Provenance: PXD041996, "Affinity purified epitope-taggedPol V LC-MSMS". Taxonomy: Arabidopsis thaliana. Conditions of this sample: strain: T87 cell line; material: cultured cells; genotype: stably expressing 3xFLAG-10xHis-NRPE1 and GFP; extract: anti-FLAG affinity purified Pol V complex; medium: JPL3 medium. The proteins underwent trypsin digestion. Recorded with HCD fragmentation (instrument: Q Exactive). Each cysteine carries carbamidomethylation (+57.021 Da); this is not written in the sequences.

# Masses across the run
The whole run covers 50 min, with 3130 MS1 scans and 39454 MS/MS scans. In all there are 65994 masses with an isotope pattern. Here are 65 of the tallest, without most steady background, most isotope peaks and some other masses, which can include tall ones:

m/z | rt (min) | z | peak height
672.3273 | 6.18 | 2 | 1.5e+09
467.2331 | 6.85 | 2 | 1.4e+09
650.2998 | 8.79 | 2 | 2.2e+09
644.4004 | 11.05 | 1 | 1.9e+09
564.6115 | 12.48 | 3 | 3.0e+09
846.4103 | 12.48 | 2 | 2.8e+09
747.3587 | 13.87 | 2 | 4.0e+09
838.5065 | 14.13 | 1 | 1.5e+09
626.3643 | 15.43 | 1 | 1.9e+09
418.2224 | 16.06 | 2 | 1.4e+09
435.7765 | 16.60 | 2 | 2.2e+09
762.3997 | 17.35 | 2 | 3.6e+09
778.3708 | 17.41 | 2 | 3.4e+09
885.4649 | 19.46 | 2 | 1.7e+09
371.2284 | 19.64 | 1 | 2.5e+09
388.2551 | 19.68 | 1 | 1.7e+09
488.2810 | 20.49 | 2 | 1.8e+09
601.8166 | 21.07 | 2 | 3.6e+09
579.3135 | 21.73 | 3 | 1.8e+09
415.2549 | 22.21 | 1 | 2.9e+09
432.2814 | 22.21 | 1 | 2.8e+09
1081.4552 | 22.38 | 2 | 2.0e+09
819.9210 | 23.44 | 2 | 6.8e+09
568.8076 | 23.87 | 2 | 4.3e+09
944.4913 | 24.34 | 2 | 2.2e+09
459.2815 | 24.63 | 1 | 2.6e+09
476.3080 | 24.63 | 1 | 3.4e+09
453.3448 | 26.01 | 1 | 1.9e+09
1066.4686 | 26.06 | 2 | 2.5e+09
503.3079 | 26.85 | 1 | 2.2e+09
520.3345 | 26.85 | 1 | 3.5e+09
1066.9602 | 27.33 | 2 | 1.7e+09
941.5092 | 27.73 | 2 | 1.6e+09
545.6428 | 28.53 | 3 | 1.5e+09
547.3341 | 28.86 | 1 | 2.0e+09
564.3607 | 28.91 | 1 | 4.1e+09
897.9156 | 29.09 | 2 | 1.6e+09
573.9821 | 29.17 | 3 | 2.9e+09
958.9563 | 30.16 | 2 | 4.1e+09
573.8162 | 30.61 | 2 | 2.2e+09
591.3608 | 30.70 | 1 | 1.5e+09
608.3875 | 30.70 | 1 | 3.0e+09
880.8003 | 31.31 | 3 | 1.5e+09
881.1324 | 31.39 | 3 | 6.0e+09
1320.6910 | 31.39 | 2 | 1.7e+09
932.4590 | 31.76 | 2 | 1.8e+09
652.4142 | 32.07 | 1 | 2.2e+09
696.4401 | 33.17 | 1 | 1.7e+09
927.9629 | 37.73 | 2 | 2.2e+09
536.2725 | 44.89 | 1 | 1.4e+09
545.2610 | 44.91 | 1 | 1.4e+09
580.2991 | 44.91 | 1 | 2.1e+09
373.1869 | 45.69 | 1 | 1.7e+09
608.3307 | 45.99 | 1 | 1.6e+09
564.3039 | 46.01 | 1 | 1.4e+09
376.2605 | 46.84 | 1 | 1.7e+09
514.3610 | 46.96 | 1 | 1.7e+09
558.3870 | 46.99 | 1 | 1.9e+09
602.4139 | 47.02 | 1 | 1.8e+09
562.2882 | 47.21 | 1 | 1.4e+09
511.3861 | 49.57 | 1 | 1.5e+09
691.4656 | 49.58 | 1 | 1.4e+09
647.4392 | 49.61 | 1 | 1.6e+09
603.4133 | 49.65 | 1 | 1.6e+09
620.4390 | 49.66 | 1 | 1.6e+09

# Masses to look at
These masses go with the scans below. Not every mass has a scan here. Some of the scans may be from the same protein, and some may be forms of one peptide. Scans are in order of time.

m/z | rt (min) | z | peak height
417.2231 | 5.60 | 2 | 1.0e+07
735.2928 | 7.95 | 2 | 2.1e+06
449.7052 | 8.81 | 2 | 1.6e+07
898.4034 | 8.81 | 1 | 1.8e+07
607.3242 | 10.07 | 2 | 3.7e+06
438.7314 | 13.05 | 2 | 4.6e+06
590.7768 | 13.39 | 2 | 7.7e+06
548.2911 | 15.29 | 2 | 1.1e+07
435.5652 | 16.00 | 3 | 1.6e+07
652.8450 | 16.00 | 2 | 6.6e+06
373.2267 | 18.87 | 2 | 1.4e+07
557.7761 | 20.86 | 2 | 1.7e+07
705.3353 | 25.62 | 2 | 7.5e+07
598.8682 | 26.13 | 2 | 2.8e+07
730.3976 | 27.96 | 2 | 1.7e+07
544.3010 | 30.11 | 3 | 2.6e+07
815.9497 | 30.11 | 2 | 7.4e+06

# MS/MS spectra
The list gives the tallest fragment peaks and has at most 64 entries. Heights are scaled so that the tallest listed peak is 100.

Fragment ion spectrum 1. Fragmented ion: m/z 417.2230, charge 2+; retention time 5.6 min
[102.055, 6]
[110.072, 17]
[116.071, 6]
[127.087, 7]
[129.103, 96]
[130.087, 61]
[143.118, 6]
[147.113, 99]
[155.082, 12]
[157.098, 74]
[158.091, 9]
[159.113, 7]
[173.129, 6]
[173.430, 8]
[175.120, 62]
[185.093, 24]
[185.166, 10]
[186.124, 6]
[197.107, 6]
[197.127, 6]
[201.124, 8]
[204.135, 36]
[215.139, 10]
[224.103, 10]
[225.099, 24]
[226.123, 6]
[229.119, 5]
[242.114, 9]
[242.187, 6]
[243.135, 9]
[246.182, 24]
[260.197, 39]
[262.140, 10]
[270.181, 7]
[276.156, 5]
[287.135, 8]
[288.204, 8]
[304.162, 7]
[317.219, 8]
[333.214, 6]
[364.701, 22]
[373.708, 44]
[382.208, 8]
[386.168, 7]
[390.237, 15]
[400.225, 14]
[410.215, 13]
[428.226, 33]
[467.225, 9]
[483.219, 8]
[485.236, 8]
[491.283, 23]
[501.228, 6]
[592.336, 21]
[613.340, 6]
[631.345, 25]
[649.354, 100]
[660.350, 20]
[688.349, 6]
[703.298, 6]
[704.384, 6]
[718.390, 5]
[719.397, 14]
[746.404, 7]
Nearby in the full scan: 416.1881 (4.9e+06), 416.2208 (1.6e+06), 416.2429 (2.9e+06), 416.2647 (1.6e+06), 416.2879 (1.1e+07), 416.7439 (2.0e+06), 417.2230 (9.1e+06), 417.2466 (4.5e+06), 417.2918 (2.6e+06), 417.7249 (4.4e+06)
Best match: SPGTTGSVK
Confidence in the match: 99%
From: 3-isopropylmalate dehydratase large subunit, chloroplastic (IIL1, Q94AR8)
Ion assignments:
mz,ion
127.087,PG-CO internal
129.103,y1-H2O
130.087,y1-NH3
147.113,y1
155.082,PG internal
157.098,a2
185.093,b2
224.103,b3-H2O
242.114,b3
246.182,y2
333.214,y3
364.701,y8-H2O^2
373.708,y8^2
390.237,y4
483.219,b6-H2O
491.283,y5
501.228,b6
592.336,y6
631.345,y7-H2O
649.354,y7
746.404,y8

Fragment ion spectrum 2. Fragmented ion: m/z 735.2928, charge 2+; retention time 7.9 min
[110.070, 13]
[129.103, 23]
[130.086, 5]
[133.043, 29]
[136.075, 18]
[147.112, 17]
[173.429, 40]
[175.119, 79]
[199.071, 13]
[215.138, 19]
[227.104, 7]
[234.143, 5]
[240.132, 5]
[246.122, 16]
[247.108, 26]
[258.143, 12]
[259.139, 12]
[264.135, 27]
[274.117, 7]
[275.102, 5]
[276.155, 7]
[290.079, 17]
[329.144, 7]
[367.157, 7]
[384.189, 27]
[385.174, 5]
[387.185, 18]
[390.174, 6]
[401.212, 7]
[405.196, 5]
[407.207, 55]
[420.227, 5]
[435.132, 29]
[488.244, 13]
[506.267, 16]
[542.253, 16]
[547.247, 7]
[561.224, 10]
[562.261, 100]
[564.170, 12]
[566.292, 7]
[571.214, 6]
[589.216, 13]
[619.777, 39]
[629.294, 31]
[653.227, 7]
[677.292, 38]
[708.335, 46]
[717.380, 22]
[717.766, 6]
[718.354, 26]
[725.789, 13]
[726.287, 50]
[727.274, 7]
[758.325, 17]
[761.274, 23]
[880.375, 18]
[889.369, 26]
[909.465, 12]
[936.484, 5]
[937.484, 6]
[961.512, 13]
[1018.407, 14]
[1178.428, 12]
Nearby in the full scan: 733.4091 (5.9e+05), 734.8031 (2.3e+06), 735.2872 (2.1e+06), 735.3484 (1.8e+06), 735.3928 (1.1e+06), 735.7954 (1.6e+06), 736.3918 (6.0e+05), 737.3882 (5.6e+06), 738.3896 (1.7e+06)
Best match: QYCEMESHEEK
Confidence in the match: 99%
From: Coatomer subunit delta (At5g05010, Q93Y22)
Ion assignments:
mz,ion
110.070,imm. H
129.103,y1-H2O
130.086,y1-NH3
133.043,imm. C(cam)
136.075,imm. Y
147.112,y1
258.143,y2-H2O
264.135,a2
274.117,b2-H2O
275.102,b2-NH3
276.155,y2
387.185,y3-H2O
405.196,y3
435.132,b3-NH3
542.253,y4
564.170,b4-NH3
629.294,y5
653.227,b10-H2O^2
726.287,prec-H2O^2
758.325,y6
889.369,y7
1018.407,y8
1178.428,y9

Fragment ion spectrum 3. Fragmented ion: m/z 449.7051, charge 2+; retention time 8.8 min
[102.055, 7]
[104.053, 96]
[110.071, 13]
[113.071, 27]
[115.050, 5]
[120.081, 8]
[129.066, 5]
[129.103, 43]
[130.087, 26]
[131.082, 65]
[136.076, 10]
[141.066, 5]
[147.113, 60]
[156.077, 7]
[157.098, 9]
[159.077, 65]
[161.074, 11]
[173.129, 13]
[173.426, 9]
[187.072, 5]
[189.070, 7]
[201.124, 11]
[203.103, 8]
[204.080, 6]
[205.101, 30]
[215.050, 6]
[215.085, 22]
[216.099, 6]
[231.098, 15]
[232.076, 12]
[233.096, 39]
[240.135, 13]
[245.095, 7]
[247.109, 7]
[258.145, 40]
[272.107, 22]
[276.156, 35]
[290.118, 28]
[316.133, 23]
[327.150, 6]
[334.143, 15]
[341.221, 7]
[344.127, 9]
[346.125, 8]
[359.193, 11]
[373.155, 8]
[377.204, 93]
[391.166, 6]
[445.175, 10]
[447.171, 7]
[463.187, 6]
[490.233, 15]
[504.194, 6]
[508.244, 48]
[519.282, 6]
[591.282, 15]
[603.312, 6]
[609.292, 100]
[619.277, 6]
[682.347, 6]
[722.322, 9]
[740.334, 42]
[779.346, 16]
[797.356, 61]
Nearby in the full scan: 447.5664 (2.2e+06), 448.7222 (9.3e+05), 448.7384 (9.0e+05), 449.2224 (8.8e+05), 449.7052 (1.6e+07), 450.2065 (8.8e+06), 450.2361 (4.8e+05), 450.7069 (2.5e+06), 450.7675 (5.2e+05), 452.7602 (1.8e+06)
Best match: TGMTMTEK
Confidence in the match: 99%
From: 3-isopropylmalate dehydratase large subunit, chloroplastic (IIL1, Q94AR8)
Ion assignments:
mz,ion
102.055,imm. E
104.053,imm. M
129.103,y1-H2O
130.087,y1-NH3
131.082,a2
141.066,b2-H2O
147.113,y1
159.077,b2
161.074,GM-CO internal
189.070,GM internal
203.103,TE-CO internal
205.101,MT-CO internal
215.085,MT-H2O internal
231.098,TE internal
233.096,MT internal
258.145,y2-H2O
272.107,b3-H2O
276.156,y2
290.118,b3
316.133,TMT-H2O internal
334.143,TMT internal
359.193,y3-H2O
373.155,b4-H2O
377.204,y3
391.166,b4
463.187,TMTE internal
490.233,y4-H2O
504.194,b5-H2O
508.244,y4
591.282,y5-H2O
609.292,y5
722.322,y6-H2O
740.334,y6
779.346,y7-H2O
797.356,y7

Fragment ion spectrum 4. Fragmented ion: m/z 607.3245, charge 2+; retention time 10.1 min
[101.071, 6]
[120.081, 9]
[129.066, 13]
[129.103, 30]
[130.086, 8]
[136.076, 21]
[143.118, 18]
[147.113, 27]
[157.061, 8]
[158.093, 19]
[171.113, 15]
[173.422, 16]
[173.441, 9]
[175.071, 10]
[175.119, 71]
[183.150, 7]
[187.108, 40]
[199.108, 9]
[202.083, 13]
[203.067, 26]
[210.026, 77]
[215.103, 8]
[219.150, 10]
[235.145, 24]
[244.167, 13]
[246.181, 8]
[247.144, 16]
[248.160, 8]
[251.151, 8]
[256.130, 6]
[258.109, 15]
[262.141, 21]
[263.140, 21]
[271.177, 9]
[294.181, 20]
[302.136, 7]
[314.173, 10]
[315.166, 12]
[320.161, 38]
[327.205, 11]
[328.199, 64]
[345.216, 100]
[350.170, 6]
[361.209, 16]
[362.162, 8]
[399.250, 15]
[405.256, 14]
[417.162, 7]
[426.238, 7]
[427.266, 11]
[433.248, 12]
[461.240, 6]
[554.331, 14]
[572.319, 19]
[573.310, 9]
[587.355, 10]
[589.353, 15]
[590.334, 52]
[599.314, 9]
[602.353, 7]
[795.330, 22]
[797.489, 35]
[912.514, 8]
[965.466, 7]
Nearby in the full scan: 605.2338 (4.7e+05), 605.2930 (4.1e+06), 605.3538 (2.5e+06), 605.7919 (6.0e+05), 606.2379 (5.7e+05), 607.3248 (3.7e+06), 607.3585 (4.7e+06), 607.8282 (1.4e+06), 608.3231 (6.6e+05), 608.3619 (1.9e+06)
Best match: SDVDPINTKPK
Confidence in the match: 98%
From: Coatomer subunit delta (At5g05010, Q93Y22)
Ion assignments:
mz,ion
129.103,y1-H2O
130.086,y1-NH3
147.113,y1
175.071,a2
203.067,b2
244.167,y2
294.181,y5^2
302.136,b3
399.250,y7^2
417.162,b4
587.355,y5
797.489,y7
912.514,y8

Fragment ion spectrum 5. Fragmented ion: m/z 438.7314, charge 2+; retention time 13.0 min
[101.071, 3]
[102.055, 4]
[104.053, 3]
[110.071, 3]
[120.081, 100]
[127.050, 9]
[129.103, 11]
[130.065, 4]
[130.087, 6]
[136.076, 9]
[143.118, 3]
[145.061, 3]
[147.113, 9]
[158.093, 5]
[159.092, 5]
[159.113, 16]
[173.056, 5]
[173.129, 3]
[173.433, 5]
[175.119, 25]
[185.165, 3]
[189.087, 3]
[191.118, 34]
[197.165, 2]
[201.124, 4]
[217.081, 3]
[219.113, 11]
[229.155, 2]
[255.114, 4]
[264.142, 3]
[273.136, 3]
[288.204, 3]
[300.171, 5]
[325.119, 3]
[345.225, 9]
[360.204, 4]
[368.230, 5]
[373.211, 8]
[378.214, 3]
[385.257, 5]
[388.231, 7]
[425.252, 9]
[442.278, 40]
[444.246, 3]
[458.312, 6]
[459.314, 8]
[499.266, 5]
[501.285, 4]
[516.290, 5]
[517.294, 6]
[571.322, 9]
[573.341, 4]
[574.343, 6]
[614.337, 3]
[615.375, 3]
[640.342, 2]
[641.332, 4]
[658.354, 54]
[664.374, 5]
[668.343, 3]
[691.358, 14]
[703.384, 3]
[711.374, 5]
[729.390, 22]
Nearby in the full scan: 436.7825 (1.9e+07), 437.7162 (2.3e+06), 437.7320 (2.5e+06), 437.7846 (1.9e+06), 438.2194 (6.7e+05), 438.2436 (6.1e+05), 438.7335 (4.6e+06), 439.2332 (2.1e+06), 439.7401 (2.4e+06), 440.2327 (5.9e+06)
Best match: FASEGPLR
Confidence in the match: 90%
From: Glyceraldehyde-3-phosphate dehydrogenase GAPCP2, chloroplastic (GAPCP2, Q5E924)
Ion assignments:
mz,ion
102.055,imm. E
120.081,imm. F
158.093,y1-NH3
175.119,y1
189.087,SE-CO internal
191.118,a2
217.081,SE internal
219.113,b2
288.204,y2
368.230,y3-NH3
385.257,y3
425.252,y4-NH3
442.278,y4
571.322,y5
640.342,y6-H2O
641.332,y6-NH3
658.354,y6
711.374,y7-H2O
729.390,y7

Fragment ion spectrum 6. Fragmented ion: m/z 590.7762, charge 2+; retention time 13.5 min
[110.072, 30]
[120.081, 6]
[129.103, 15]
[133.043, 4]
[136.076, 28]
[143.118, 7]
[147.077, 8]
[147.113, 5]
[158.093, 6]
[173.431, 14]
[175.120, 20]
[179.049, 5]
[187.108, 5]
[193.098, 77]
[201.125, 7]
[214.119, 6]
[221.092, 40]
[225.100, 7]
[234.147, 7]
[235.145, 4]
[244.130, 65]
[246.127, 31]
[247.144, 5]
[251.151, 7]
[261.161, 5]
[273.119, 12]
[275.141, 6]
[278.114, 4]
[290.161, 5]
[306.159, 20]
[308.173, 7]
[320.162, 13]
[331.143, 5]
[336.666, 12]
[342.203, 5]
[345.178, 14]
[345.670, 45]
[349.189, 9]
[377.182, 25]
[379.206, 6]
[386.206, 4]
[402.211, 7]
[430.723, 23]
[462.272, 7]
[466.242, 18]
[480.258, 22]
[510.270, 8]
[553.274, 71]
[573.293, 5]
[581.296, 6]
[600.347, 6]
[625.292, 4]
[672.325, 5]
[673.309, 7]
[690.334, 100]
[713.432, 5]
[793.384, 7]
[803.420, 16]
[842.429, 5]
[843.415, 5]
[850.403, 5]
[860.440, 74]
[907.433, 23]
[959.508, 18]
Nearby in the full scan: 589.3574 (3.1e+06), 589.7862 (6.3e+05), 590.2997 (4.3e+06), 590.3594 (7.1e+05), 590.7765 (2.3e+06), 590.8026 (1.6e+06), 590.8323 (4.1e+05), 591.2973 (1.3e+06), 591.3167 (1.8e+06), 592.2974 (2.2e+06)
Best match: CLGGPADTYAR
Confidence in the match: 90%
From: 3-isopropylmalate dehydratase large subunit, chloroplastic (IIL1, Q94AR8)
Ion assignments:
mz,ion
133.043,a1
136.076,imm. Y
158.093,y1-NH3
175.120,y1
246.127,a2
331.143,b3
510.270,y4
625.292,y5
793.384,y7
850.403,y8
907.433,y9

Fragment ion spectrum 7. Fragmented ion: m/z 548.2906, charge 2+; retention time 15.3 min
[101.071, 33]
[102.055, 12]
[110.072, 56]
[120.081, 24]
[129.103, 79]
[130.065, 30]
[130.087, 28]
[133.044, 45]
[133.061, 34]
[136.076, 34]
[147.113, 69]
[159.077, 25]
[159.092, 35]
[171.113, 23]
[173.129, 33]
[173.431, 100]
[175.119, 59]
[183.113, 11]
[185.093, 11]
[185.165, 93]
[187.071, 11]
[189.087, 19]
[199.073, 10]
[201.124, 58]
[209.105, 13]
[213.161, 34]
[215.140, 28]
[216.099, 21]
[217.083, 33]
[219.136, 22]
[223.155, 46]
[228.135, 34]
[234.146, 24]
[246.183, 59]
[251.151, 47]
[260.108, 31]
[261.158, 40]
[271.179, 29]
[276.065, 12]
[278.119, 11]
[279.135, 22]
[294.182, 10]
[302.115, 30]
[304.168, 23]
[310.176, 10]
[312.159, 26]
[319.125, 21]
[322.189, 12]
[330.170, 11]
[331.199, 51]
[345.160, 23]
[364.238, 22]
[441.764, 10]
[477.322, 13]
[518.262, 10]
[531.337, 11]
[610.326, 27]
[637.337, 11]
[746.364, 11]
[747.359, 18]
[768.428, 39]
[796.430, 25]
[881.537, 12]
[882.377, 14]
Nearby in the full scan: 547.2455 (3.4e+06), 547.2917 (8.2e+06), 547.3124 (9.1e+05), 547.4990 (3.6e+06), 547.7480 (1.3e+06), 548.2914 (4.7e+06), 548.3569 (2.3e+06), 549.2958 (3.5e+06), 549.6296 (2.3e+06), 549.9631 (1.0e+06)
Best match: GEISVAGATYK
Confidence in the match: 70%
From: 3-isopropylmalate dehydratase large subunit, chloroplastic (IIL1, Q94AR8), if the peptide is right
Ion assignments:
mz,ion
102.055,imm. E
129.103,y1-H2O
130.087,y1-NH3
136.076,imm. Y
147.113,y1
159.077,a2
187.071,b2
310.176,y2
610.326,y6
796.430,y8

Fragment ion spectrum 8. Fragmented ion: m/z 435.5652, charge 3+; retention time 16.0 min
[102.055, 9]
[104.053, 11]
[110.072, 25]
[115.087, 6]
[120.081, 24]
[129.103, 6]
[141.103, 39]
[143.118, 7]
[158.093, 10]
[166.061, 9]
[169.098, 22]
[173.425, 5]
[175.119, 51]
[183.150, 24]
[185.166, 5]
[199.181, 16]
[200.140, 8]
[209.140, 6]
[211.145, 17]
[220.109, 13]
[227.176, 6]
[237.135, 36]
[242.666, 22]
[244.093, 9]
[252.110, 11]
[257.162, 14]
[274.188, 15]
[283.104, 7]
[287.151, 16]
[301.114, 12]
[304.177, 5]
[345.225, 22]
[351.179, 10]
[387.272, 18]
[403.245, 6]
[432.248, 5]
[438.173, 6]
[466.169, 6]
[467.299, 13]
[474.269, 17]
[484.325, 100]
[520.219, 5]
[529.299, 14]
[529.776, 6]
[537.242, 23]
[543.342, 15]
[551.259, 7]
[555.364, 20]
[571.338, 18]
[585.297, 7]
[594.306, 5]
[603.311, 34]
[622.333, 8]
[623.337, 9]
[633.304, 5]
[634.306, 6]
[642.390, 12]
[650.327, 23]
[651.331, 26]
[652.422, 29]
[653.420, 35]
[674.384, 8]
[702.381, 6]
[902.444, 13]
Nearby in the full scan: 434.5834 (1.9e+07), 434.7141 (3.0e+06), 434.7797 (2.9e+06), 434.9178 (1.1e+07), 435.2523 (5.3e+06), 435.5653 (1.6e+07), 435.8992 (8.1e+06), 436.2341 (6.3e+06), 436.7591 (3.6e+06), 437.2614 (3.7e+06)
Best match: VFRPAMEEGIR
Confidence in the match: 99%
From: Glycerol kinase (GLPK, Q9M8L4)
Ion assignments:
mz,ion
102.055,imm. E
104.053,imm. M
120.081,imm. F
158.093,y1-NH3
175.119,y1
345.225,y3
403.245,b3
474.269,y4
529.776,y9^2
543.342,a5
571.338,b5
585.297,y5-H2O
594.306,y10-H2O^2
603.311,y5
674.384,a6
702.381,b6
902.444,y8

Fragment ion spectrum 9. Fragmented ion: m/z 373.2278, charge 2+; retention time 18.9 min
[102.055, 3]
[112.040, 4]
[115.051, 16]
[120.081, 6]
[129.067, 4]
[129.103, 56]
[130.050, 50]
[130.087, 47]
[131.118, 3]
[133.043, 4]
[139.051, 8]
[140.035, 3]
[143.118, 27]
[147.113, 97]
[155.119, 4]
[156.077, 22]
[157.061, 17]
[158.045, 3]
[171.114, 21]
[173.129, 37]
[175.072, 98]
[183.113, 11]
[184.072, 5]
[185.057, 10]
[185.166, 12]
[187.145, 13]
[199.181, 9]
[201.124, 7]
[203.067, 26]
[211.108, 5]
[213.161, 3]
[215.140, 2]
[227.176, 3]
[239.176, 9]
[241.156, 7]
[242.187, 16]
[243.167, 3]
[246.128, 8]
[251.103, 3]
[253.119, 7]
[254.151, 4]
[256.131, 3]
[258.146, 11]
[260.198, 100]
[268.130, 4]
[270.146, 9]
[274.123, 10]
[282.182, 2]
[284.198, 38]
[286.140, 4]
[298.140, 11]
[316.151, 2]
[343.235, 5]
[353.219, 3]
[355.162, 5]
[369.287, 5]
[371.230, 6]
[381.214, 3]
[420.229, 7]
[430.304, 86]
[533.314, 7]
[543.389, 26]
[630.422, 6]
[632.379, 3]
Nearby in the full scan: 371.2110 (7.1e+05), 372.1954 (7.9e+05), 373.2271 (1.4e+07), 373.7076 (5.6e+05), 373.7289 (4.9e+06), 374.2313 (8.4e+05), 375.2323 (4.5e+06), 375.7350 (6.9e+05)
Best match: DSLGIIK
Confidence in the match: 75%
From: Glycerol kinase (GLPK, Q9M8L4) (or a close relative), if the peptide is right
Ion assignments:
mz,ion
129.103,y1-H2O
130.087,y1-NH3
143.118,LG-CO internal
147.113,y1
171.114,LG internal
173.129,SL-CO internal
175.072,a2
183.113,SL-H2O internal
185.057,b2-H2O
199.181,II-CO internal
201.124,SL internal
203.067,b2
227.176,II internal
242.187,y2-H2O
258.146,SLG internal
260.198,y2
284.198,LGI internal
298.140,b3-H2O
316.151,b3
355.162,b4-H2O
371.230,SLGI internal
430.304,y4
543.389,y5
630.422,y6

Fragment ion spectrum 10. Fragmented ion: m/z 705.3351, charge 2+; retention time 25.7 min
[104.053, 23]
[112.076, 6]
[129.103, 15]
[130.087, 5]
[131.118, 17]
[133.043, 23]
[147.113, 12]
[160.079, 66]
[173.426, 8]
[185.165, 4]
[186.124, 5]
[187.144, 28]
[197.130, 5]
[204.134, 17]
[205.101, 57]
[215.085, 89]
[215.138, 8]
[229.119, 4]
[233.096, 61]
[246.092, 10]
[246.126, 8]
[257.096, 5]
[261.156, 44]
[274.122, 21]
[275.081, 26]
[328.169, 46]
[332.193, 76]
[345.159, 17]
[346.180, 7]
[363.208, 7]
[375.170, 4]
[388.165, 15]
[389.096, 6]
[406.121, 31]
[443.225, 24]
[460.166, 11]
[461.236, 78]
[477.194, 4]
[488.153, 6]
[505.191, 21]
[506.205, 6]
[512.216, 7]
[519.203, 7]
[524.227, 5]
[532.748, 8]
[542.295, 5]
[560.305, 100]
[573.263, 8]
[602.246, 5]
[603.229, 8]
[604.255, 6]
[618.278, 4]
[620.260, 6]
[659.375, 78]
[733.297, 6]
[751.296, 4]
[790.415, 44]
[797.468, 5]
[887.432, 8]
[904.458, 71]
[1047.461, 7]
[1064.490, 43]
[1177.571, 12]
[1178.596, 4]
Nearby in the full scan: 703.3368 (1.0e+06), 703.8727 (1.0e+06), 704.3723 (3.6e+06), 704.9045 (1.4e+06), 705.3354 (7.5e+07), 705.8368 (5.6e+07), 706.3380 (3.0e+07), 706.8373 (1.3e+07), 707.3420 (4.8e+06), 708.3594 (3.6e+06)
Best match: MTLCNMVVEAGGK
Confidence in the match: 99%
From: 3-isopropylmalate dehydratase large subunit, chloroplastic (IIL1, Q94AR8)
Ion assignments:
mz,ion
104.053,imm. M
129.103,y1-H2O
130.087,y1-NH3
133.043,imm. C(cam)
147.113,y1
186.124,y2-H2O
187.144,TL-CO internal
197.130,TL-H2O internal
204.134,y2
205.101,a2
215.085,b2-H2O
215.138,TL internal
229.119,VE internal
233.096,b2
246.092,NM internal
246.126,LC-CO internal
261.156,y3
274.122,LC internal
275.081,CN internal
328.169,b3-H2O
332.193,y4
345.159,NMV internal
346.180,b3
375.170,TLC internal
388.165,LCN internal
406.121,CNM internal
443.225,y5-H2O
461.236,y5
505.191,CNMV internal
519.203,LCNM internal
532.748,y10^2
542.295,y6-H2O
560.305,y6
602.246,b5-H2O
603.229,b5-NH3
620.260,b5
659.375,y7
751.296,b6
790.415,y8
887.432,y9-NH3
904.458,y9
1047.461,y10-NH3
1064.490,y10
1177.571,y11

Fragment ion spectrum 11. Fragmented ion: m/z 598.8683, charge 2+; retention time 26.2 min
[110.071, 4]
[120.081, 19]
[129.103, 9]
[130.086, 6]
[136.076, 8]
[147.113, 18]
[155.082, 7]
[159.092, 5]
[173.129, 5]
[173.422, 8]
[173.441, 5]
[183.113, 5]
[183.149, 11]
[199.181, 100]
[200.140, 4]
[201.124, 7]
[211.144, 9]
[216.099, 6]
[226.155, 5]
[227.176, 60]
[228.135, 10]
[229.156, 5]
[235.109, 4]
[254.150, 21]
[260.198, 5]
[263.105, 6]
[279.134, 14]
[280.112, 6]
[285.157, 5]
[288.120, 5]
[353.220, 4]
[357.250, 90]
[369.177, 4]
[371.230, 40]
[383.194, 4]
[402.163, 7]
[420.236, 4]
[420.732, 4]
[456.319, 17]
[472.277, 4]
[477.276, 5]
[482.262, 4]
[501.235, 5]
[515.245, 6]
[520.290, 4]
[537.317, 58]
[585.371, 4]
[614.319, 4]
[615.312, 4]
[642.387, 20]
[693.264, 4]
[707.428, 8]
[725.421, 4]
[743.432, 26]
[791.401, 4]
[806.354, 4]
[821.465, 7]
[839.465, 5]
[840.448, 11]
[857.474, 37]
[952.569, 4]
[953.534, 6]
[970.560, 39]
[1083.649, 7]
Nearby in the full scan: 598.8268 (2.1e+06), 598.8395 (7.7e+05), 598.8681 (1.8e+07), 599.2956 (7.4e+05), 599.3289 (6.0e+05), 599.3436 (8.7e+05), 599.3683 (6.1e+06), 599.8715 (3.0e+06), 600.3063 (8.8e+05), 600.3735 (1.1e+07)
Best match: ILLNTGEVPIK
Confidence in the match: 99%
From: Glycerol kinase (GLPK, Q9M8L4)
Ion assignments:
mz,ion
129.103,y1-H2O
130.086,y1-NH3
147.113,y1
183.149,PI-CO internal
199.181,a2
200.140,LN-CO internal
211.144,PI internal
216.099,NT internal
227.176,b2
228.135,LN internal
260.198,y2
288.120,TGE internal
357.250,y3
383.194,GEVP internal
402.163,NTGE internal
420.236,y8-H2O^2
420.732,y8-NH3^2
456.319,y4
477.276,y9-NH3^2
642.387,y6
725.421,y7-H2O
743.432,y7
839.465,y8-H2O
840.448,y8-NH3
857.474,y8
953.534,y9-NH3
970.560,y9
1083.649,y10

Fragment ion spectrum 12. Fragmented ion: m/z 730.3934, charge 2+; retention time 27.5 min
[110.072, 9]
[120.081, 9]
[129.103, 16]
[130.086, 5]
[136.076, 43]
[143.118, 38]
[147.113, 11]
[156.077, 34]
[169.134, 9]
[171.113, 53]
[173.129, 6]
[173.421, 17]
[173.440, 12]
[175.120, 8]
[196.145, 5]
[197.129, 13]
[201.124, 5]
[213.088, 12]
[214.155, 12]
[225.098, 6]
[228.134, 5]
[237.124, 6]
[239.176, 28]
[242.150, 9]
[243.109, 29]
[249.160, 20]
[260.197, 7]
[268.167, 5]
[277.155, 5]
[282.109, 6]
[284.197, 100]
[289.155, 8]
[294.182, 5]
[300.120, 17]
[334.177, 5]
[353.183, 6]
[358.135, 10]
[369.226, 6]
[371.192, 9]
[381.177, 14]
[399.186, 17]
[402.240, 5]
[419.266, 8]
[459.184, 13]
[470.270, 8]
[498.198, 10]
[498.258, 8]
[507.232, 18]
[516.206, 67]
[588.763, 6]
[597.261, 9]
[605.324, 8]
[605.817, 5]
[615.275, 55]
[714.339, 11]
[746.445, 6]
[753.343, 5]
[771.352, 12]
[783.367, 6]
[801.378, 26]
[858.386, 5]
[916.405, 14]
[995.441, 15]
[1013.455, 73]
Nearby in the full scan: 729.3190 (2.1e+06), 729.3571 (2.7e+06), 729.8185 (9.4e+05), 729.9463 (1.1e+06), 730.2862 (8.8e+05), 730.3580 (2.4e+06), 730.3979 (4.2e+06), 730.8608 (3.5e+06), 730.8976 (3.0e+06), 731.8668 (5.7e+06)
Best match: unidentified

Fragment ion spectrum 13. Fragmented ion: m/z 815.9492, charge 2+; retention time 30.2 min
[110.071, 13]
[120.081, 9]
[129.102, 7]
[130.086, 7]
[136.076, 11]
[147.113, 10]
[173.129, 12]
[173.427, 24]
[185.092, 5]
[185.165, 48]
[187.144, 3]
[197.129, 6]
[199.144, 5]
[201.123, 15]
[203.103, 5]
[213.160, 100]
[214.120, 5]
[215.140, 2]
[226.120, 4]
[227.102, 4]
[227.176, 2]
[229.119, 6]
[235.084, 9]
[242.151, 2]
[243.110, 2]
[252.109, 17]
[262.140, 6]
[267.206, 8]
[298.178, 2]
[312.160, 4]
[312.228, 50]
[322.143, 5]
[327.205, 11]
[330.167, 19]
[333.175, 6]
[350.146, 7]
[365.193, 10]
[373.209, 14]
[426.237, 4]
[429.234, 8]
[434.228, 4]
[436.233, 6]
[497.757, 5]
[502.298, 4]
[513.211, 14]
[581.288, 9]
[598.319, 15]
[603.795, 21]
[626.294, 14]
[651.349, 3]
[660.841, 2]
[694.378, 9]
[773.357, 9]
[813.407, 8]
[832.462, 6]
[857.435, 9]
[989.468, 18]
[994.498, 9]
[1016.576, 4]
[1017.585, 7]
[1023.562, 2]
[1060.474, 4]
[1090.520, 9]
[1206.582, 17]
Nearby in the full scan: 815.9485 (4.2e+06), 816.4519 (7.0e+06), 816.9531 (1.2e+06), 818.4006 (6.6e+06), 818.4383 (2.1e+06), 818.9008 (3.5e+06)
Best match: IVVIPDHYIFTADK
Confidence in the match: 99%
From: 3-isopropylmalate dehydratase large subunit, chloroplastic (IIL1, Q94AR8)
Ion assignments:
mz,ion
110.071,imm. H
120.081,imm. F
129.102,y1-H2O
130.086,y1-NH3
136.076,imm. Y
147.113,y1
185.165,a2
199.144,VV internal
213.160,b2
262.140,y2
312.228,b3
333.175,y3
350.146,PDH internal
434.228,y4
497.757,y8^2
513.211,PDHY internal
581.288,y5
603.795,y10^2
626.294,PDHYI internal
694.378,y6
773.357,PDHYIF internal
857.435,y7
994.498,y8
1206.582,y10

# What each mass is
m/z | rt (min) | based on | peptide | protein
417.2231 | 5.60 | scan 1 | SPGTTGSVK | IIL1
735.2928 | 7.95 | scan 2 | QYCEMESHEEK | At5g05010
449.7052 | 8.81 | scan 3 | TGMTMTEK | IIL1
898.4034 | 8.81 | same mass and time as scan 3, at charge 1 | TGMTMTEK | IIL1
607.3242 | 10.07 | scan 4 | SDVDPINTKPK | At5g05010
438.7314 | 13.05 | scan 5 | FASEGPLR | GAPCP2
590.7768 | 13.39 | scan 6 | CLGGPADTYAR | IIL1
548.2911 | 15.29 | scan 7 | GEISVAGATYK (uncertain) | IIL1, if the peptide is right
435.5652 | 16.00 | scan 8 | VFRPAMEEGIR | GLPK
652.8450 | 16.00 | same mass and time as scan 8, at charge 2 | VFRPAMEEGIR | GLPK
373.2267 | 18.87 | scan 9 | DSLGIIK (uncertain) | GLPK (or a close relative), if the peptide is right
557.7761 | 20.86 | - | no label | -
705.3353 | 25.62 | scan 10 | MTLCNMVVEAGGK | IIL1
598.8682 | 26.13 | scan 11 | ILLNTGEVPIK | GLPK
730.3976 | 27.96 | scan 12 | no label | -
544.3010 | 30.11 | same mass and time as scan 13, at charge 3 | IVVIPDHYIFTADK | IIL1
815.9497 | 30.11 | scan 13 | IVVIPDHYIFTADK | IIL1

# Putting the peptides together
- Scans 1, 3, 6, 10 and 13: 5 peptides of 3-isopropylmalate dehydratase large subunit, chloroplastic (IIL1, Q94AR8). These scans cover residues 56-72, 126-139, 288-300 and 448-458 of its 509 residues. Scan 7 may belong here too.
- Scans 2 and 4: 2 peptides of Coatomer subunit delta (At5g05010, Q93Y22). These scans cover residues 132-142 and 217-227 of its 527 residues.
- Scans 8 and 11: 2 peptides of Glycerol kinase (GLPK, Q9M8L4). These scans cover residues 280-290 and 490-500 of its 522 residues. Scan 9 may belong here too.